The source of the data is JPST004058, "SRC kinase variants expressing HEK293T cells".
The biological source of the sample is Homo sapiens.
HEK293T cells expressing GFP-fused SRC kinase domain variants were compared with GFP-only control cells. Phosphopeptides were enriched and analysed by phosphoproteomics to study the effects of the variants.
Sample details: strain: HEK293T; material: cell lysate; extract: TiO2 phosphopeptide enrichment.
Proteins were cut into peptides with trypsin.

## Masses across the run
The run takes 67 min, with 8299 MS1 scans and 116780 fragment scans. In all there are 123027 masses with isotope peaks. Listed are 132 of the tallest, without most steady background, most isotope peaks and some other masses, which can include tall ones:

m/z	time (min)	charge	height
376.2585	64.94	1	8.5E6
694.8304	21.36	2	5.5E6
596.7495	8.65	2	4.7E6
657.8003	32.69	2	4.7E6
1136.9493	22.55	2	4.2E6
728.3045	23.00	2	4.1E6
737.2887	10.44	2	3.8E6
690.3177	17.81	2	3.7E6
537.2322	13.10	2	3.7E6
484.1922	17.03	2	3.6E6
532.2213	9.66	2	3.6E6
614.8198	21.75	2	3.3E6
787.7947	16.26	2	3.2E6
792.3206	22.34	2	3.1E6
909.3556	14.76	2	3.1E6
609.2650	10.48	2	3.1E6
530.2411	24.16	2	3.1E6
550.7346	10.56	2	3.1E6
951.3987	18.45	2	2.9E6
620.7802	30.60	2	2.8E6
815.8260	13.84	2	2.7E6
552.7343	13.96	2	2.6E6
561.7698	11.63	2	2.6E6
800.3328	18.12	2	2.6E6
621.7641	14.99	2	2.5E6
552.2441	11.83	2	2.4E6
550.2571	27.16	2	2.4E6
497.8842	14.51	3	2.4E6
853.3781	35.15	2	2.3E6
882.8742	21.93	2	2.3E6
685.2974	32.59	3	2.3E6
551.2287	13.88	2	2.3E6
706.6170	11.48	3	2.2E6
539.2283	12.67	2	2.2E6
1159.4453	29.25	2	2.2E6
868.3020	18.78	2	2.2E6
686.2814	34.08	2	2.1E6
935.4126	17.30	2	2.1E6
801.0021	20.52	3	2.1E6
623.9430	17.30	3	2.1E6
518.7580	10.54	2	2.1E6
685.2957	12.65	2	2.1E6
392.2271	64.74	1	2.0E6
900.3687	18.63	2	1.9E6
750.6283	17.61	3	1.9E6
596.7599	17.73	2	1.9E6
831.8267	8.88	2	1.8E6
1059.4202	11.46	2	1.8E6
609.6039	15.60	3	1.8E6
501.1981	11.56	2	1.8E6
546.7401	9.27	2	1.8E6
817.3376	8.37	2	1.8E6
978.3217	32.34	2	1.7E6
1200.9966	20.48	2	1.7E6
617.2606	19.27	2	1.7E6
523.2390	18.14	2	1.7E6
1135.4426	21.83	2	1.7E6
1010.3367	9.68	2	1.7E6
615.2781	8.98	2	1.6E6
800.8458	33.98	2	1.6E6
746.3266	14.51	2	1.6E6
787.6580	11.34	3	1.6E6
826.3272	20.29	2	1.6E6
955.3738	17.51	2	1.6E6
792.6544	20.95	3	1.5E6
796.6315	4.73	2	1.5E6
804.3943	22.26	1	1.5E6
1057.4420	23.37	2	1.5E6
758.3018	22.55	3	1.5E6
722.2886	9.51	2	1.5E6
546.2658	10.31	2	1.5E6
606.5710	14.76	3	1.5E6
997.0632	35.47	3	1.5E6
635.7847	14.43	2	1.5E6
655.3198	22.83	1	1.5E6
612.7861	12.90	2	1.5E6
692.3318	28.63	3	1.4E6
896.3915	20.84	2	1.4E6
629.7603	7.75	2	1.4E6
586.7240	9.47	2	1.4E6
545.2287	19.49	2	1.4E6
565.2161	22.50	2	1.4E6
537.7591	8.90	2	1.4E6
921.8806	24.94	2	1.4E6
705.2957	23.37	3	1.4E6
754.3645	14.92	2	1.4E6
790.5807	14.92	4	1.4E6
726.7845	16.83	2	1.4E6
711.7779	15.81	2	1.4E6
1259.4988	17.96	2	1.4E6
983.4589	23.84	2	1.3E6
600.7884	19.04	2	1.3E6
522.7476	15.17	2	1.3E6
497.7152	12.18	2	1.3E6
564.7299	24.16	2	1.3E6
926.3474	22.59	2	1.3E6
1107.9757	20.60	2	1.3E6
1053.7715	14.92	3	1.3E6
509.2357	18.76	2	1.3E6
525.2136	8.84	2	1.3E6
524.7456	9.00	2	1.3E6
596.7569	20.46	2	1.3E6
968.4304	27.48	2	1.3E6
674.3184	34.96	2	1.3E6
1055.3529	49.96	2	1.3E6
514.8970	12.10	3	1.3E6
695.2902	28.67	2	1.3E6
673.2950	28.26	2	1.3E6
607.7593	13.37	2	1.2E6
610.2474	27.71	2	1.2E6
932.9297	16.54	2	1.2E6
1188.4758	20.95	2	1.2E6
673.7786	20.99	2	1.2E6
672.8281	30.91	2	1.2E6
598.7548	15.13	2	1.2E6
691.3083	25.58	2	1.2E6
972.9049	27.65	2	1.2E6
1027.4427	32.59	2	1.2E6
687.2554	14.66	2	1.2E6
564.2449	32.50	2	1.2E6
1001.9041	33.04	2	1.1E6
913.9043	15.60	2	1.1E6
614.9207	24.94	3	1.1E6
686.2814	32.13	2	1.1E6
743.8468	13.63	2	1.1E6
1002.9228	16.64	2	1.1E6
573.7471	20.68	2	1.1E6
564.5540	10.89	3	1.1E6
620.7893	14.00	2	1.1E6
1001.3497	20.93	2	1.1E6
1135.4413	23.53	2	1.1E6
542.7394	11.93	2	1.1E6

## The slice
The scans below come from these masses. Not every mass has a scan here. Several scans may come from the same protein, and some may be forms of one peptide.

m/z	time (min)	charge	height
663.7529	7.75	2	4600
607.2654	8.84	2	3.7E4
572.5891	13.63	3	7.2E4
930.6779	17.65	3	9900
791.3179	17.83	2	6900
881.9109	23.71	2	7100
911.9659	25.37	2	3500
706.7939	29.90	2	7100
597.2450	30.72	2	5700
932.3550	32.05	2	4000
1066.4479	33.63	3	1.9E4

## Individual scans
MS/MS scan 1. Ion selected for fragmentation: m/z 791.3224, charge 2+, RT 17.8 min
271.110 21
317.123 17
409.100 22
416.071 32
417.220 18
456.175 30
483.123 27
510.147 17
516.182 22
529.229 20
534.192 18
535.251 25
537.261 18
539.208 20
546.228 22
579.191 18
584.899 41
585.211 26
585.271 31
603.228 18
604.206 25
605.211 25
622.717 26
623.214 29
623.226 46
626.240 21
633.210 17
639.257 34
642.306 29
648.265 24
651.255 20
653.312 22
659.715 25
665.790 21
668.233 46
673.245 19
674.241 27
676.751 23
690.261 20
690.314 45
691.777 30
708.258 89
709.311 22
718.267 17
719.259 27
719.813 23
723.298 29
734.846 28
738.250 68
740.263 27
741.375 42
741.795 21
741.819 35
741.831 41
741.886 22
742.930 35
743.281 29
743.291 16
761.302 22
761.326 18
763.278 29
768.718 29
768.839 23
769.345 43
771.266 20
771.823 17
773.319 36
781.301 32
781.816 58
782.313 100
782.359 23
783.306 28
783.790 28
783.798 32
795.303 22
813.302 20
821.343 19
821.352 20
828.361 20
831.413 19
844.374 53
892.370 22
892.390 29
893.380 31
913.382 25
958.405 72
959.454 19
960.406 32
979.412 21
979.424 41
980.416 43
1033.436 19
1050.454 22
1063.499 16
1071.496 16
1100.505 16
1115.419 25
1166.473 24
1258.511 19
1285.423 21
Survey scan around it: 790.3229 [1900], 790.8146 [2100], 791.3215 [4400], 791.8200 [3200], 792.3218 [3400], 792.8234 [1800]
Proposed peptide: EASEDASALGSSSY[Phospho]K
Confidence: highly likely
Annotated peaks:
m/z 585.21: b6-H2O
m/z 603.23: b6
m/z 639.26: y12-NH3 2+
m/z 690.26: b7
m/z 708.26: y6
m/z 743.28: b8-H2O
m/z 761.30: b8
m/z 782.31: precursor-H2O 2+
m/z 821.34: y7
m/z 892.39: y8
m/z 913.38: b10-H2O
m/z 979.41: y9
m/z 1033.44: y10-NH3
m/z 1050.45: y10

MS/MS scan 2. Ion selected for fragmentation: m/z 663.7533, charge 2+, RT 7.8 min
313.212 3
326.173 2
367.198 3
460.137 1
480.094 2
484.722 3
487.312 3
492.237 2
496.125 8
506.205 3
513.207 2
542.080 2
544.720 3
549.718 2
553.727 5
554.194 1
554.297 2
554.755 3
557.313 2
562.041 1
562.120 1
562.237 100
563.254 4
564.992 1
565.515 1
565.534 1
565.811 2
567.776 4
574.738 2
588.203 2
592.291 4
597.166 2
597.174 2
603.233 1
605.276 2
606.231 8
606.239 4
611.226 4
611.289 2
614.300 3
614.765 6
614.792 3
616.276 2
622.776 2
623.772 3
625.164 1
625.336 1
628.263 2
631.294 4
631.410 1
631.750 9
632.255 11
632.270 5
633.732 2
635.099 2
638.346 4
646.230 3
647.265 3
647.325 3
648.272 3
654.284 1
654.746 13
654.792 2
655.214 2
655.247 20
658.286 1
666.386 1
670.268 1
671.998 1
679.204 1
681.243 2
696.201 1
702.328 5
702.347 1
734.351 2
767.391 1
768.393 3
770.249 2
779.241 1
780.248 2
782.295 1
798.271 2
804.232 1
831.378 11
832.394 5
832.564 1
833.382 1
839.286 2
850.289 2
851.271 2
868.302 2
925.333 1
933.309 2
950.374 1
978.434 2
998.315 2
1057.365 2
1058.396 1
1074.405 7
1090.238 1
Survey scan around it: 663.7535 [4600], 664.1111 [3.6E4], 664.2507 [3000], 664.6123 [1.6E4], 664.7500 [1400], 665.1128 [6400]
Proposed peptide: DHY[Phospho]EATAM[Oxidation]HR
Confidence: almost certain
Annotated peaks:
m/z 496.13: b3
m/z 597.17: a4
m/z 606.24: y9 2+
m/z 614.77: precursor-H3PO4 2+
m/z 625.16: b4
m/z 631.29: y5
m/z 631.75: precursor-CH4SO 2+
m/z 632.26: precursor-CH4SO 2+ isotope
m/z 654.75: precursor-H2O 2+
m/z 655.25: precursor-NH3 2+
m/z 696.20: b5
m/z 702.33: y6
m/z 779.24: b6-H2O
m/z 831.38: y7
m/z 850.29: b7-H2O
m/z 868.30: b7
m/z 1057.37: y8-NH3
m/z 1074.41: y8

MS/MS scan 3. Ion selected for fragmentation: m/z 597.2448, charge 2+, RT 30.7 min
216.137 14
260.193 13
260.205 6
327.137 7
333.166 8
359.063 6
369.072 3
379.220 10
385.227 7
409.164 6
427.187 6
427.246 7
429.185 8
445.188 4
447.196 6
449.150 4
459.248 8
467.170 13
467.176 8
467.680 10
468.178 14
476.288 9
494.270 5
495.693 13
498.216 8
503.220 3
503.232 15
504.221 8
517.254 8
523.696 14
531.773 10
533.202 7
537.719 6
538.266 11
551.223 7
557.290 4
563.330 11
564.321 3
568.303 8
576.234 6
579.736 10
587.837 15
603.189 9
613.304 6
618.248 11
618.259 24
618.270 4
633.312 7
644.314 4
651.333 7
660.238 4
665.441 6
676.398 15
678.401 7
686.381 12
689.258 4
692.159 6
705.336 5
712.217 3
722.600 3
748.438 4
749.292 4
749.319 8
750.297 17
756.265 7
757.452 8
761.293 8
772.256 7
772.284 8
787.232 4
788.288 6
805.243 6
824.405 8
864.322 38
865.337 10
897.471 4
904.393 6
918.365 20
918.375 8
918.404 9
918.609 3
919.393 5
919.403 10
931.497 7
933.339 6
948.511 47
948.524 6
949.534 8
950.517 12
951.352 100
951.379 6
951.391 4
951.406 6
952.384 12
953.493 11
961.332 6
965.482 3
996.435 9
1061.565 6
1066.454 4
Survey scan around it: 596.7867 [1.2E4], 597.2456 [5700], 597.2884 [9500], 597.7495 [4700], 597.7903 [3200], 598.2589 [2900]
Proposed peptide: ELSDMDY[Phospho]LK
Confidence: almost certain
Annotated peaks:
m/z 260.19: y2
m/z 427.19: b4-H2O
m/z 445.19: b4
m/z 467.18: y7-H2O 2+
m/z 503.23: y3
m/z 576.23: b5
m/z 603.19: int MDY[Phospho]L
m/z 618.25: y4
m/z 749.29: y5
m/z 864.32: y6
m/z 933.34: y7-H2O
m/z 951.35: y7

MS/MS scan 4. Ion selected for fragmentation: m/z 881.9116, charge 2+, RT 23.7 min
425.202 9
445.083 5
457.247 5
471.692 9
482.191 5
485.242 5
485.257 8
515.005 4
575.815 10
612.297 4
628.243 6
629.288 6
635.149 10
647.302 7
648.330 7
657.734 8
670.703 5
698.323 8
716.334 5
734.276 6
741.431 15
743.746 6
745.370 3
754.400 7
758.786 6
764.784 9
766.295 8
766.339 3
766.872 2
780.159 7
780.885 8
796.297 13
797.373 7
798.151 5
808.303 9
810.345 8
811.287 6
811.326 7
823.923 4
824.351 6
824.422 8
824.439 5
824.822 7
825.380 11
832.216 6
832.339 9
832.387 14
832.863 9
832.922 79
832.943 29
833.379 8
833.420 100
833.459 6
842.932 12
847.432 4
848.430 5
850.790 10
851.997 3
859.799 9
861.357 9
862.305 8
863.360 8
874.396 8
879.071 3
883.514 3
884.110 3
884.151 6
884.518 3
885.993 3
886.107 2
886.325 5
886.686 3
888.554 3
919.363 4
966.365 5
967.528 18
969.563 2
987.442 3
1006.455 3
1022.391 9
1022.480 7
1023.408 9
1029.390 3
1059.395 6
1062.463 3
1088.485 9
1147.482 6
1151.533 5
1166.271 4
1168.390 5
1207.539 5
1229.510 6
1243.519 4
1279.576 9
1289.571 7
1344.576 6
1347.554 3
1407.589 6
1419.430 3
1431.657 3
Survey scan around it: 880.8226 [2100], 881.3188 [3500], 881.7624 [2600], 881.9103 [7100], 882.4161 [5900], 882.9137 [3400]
Proposed peptide: ARQEGSS[Phospho]PEPVEGLAR
Confidence: highly likely
Not ruled out: ARQEGS[Phospho]SPEPVEGLAR (less likely)
Annotated peaks, taking the likeliest candidate:
m/z 485.24: b4
m/z 629.29: b6
m/z 698.32: b7-H3PO4
m/z 741.43: y7
m/z 796.30: b7
m/z 832.92: precursor-H3PO4 2+
m/z 833.42: precursor-H3PO4 2+ isotope
m/z 967.53: y9
m/z 1022.39: b9
m/z 1347.55: b12
m/z 1407.59: y13

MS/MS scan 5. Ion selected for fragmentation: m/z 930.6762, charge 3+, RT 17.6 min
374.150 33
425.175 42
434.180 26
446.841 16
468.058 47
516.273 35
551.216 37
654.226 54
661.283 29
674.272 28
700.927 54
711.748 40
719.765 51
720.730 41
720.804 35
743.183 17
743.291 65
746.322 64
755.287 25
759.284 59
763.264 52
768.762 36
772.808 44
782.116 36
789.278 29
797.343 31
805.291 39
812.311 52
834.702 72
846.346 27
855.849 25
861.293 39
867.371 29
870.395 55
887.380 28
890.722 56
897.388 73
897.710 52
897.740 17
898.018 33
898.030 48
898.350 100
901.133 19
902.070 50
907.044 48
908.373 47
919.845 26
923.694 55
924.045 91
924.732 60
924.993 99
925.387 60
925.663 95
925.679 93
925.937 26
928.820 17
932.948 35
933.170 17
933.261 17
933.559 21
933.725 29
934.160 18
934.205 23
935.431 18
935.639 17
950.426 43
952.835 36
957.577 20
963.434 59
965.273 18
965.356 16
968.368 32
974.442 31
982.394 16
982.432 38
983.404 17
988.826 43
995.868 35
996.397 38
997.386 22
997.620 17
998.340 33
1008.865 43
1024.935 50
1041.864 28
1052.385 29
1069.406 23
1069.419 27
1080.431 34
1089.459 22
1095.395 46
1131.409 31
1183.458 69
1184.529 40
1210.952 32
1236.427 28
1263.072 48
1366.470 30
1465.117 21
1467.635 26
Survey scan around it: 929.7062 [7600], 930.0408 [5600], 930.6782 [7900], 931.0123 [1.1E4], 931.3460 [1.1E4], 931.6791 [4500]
Proposed peptide: RYESYGMHS[Phospho]DDDANSDASSAC[Carbamidomethyl]SER
Confidence: about even
Not ruled out: RYES[Phospho]YGMHSDDDANSDASSAC[Carbamidomethyl]SER (less likely); RYESY[Phospho]GMHSDDDANSDASSAC[Carbamidomethyl]SER (less likely)
Annotated peaks, taking the likeliest candidate:
m/z 425.18: y8-H2O 2+
m/z 434.18: y8 2+
m/z 551.22: y4
m/z 719.77: b12-H3PO4 2+
m/z 755.29: b13-H3PO4 2+
m/z 768.76: b12 2+
m/z 812.31: b14-H3PO4 2+
m/z 861.29: b14 2+
m/z 867.37: y8
m/z 887.38: b7
m/z 898.02: precursor-H3PO4 3+
m/z 898.35: precursor-H3PO4 3+ isotope
m/z 924.99: precursor-NH3 3+
m/z 965.36: y9-NH3
m/z 982.39: y9
m/z 983.40: y9 isotope
m/z 988.83: b17-H2O 2+
m/z 997.39: y19-H3PO4 2+
m/z 1052.39: y10-NH3
m/z 1069.42: y10
m/z 1183.46: y11

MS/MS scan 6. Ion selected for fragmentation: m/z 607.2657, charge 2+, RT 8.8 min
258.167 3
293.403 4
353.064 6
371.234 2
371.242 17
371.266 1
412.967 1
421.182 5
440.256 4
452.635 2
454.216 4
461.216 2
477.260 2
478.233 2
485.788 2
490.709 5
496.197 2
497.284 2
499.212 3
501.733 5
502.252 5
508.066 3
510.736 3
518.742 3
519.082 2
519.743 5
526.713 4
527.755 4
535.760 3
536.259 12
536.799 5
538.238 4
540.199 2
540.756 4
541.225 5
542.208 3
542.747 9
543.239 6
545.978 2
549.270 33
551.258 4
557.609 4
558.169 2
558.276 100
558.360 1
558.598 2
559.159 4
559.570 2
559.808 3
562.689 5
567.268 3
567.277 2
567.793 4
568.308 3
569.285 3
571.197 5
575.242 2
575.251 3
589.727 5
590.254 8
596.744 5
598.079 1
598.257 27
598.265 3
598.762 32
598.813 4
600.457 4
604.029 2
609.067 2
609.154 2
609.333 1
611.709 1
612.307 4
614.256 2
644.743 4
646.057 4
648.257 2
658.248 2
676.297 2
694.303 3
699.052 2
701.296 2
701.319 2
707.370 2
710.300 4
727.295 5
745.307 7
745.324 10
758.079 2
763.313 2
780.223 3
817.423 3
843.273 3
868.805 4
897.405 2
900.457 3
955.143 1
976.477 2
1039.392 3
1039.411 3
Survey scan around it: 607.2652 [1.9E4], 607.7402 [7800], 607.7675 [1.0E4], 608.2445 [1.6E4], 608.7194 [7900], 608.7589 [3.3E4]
Proposed peptide: ESSRDTS[Phospho]PVR
Confidence: almost certain
Annotated peaks:
m/z 371.24: y3
m/z 440.26: y4-H3PO4
m/z 490.71: y8-NH3 2+
m/z 538.24: y4
m/z 542.75: y9 2+
m/z 558.28: precursor-H3PO4 2+
m/z 575.24: b5
m/z 598.26: precursor-H2O 2+
m/z 598.76: precursor-NH3 2+
m/z 676.30: b6
m/z 745.31: b7-H3PO4
m/z 843.27: b7
m/z 1039.41: b9

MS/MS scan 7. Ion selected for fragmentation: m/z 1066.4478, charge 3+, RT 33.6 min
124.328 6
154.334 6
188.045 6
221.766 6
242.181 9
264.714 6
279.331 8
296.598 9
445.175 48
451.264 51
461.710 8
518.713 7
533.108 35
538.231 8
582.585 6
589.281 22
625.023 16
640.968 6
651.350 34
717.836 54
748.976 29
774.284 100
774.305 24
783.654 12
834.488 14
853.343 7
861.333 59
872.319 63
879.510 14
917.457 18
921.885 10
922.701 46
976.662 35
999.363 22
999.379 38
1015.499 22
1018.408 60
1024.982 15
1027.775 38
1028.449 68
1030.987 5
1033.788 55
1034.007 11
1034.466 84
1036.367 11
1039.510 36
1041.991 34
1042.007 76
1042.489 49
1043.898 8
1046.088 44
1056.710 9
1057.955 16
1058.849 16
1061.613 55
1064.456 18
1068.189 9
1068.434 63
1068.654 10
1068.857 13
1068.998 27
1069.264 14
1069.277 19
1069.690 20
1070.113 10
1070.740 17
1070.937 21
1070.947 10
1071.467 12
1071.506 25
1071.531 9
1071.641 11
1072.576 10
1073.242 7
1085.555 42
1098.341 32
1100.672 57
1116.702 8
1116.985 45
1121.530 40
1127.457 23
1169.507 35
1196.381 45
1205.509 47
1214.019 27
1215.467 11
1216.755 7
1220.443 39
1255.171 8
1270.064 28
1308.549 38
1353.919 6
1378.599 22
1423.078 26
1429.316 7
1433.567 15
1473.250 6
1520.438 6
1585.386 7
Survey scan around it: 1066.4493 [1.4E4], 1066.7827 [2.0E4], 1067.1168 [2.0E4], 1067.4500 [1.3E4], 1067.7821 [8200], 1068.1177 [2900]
Proposed peptide: unidentified

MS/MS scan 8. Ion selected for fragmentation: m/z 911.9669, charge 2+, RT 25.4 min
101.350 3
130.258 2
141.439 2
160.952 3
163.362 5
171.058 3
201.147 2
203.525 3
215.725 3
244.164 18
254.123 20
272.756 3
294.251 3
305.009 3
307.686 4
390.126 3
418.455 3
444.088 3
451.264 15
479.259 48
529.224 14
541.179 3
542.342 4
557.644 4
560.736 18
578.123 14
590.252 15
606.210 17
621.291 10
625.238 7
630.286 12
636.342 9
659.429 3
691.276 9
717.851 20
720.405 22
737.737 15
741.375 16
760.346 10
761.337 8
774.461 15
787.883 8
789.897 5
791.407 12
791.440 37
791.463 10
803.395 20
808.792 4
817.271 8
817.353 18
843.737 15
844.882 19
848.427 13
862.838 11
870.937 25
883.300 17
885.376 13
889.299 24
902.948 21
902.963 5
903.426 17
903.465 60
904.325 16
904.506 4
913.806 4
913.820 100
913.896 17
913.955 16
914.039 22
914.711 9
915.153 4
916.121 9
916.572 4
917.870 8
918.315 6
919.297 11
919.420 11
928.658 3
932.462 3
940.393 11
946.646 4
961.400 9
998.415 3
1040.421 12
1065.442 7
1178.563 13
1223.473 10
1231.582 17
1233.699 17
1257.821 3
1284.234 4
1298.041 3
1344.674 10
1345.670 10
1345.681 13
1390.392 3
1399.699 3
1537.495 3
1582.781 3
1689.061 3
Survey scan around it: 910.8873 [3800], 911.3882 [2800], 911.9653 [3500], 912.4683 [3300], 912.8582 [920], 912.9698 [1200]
Proposed peptide: EIVHIQAGQC[Carbamidomethyl]GNQIGAK
Confidence: less likely
Not ruled out: EIVHLQAGQC[Carbamidomethyl]GNQIGAK (less likely)
Annotated peaks, taking the likeliest candidate:
m/z 451.26: a4
m/z 479.26: b4
m/z 720.41: b6
m/z 741.38: y14 2+
m/z 791.44: b7
m/z 803.40: b15 2+
m/z 902.96: precursor-H2O 2+
m/z 903.47: precursor-NH3 2+
m/z 1231.58: y12
m/z 1344.67: y13
m/z 1345.67: y13 isotope
m/z 1345.68: y13 isotope

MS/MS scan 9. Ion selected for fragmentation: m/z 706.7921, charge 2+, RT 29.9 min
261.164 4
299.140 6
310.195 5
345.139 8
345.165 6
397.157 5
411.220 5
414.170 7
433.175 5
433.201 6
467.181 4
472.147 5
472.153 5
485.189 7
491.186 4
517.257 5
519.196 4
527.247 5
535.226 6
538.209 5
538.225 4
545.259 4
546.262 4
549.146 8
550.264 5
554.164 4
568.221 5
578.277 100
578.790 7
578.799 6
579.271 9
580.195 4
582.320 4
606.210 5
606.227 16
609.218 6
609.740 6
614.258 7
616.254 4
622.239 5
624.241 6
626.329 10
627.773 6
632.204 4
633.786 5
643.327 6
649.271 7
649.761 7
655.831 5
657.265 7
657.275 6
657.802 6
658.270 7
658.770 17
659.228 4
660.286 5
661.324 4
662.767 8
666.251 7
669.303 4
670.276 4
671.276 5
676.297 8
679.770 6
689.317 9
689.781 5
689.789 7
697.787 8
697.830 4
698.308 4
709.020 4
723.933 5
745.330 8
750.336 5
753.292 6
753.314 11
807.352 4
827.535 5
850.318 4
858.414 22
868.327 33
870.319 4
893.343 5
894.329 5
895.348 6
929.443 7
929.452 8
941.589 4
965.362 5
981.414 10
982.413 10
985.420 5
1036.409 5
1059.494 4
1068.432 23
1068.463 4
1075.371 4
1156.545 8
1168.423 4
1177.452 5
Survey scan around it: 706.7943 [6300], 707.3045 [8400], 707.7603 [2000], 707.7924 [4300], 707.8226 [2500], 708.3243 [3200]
Proposed peptide: ADGTSLDFSTY[Phospho]R
Confidence: almost certain
Annotated peaks:
m/z 345.14: b4
m/z 414.17: b5-H2O
m/z 519.20: y3
m/z 527.25: b6-H2O
m/z 545.26: b6
m/z 606.23: y4
m/z 657.80: precursor-H3PO4 2+
m/z 660.29: b7
m/z 662.77: y11-NH3 2+
m/z 671.28: y11 2+
m/z 697.79: precursor-H2O 2+
m/z 753.29: y5
m/z 807.35: b8
m/z 850.32: y6-H2O
m/z 868.33: y6
m/z 981.41: y7
m/z 982.41: y7 isotope
m/z 1068.43: y8

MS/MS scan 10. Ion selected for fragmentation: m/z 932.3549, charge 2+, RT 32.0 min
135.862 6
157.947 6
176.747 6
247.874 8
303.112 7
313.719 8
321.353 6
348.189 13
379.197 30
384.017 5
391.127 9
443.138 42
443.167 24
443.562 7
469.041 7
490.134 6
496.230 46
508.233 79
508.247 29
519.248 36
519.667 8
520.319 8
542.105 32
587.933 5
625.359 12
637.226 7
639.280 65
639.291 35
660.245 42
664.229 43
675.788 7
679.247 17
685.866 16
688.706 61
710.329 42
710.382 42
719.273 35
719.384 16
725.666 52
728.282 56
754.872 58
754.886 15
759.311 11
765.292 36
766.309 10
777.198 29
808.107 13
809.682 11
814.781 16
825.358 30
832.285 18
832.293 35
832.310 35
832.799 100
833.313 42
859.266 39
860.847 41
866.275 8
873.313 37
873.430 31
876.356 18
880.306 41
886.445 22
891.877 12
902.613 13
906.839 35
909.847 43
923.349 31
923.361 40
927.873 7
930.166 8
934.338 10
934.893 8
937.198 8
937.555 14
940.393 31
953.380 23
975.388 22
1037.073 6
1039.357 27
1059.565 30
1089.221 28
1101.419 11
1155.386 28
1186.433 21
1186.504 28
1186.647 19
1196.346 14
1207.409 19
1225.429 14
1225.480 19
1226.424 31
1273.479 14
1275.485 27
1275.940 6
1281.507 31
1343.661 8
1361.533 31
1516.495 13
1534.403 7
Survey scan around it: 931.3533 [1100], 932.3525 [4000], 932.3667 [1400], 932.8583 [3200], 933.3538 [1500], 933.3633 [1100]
Proposed peptide: TVFY[Phospho]SSC[Carbamidomethyl]NDAMEMTK
Confidence: almost certain
Annotated peaks:
m/z 348.19: b3
m/z 379.20: y3
m/z 508.25: y4
m/z 639.28: y5
m/z 660.25: b5-H2O
m/z 710.33: y6
m/z 765.29: b6
m/z 825.36: y7
m/z 832.29: y13 2+
m/z 873.31: y14-NH3 2+
m/z 923.35: precursor-H2O 2+
m/z 1039.36: b8
m/z 1186.43: y10
m/z 1207.41: b10-H2O
m/z 1225.43: b10
m/z 1273.48: y11
m/z 1516.50: y12

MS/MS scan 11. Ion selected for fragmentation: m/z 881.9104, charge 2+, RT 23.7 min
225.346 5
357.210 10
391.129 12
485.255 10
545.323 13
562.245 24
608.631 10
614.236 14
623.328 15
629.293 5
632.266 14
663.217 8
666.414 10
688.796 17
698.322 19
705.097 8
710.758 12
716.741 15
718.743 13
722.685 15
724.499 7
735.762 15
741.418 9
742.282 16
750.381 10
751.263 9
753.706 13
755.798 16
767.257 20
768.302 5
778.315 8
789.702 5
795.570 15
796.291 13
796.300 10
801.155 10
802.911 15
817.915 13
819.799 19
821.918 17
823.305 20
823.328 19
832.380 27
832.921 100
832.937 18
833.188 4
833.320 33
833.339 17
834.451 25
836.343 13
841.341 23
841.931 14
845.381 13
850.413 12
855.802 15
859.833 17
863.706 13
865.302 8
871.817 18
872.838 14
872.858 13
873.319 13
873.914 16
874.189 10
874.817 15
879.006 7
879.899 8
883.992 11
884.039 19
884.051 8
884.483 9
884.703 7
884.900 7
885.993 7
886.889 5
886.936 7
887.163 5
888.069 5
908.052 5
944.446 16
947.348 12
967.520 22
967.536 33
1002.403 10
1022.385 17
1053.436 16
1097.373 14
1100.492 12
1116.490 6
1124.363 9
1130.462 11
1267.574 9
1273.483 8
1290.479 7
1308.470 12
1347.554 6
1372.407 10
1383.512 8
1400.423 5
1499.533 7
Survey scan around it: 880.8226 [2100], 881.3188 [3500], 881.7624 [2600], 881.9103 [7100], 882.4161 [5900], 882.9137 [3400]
The same precursor as scan 4 and at about the same time. The peaks in common include that scan's b6, b7, b9, b12, y7 and y9.
Proposed peptide: ARQEGSS[Phospho]PEPVEGLAR
Confidence: highly likely
Annotated peaks:
m/z 485.26: b4
m/z 629.29: b6
m/z 698.32: b7-H3PO4
m/z 741.42: y7
m/z 768.30: a7
m/z 796.30: b7
m/z 832.92: precursor-H3PO4 2+
m/z 967.52: y9
m/z 1022.39: b9
m/z 1116.49: y10-H2O
m/z 1347.55: b12

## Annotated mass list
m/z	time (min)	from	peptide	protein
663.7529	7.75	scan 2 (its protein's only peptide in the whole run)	DHY[Phospho]EATAM[Oxidation]HR	PSMD10 (rests on one peptide)
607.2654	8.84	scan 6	ESSRDTS[Phospho]PVR	CLASP2
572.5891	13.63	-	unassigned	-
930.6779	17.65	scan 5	RYESYGMHS[Phospho]DDDANSDASSAC[Carbamidomethyl]SER (site uncertain)	CLASP2
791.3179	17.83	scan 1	EASEDASALGSSSY[Phospho]K	RBM19
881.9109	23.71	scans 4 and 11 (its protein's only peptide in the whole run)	ARQEGSS[Phospho]PEPVEGLAR	BBC3 (rests on one peptide)
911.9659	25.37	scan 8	EIVHIQAGQC[Carbamidomethyl]GNQIGAK (only a guess)	TUBB4B (or a close relative), if the peptide is right
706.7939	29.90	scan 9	ADGTSLDFSTY[Phospho]R	KNL1
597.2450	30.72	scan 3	ELSDMDY[Phospho]LK	RBM19
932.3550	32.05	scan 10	TVFY[Phospho]SSC[Carbamidomethyl]NDAMEMTK	KNL1
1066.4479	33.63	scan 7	unassigned	-

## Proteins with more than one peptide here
- Scans 1 and 3: 2 peptides of Probable RNA-binding protein 19 (RBM19, Q9Y4C8). These scans cover residues 204-212 and 483-497 of its 960 residues.
- Scans 5 and 6: 2 peptides of CLIP-associating protein 2 (CLASP2, O75122). These scans cover residues 535-544 and 613-636 of its 1294 residues.
- Scans 9 and 10: 2 peptides of Outer kinetochore KNL1 complex subunit KNL1 (KNL1, Q8NG31). These scans cover residues 453-467 and 1856-1867 of its 2342 residues.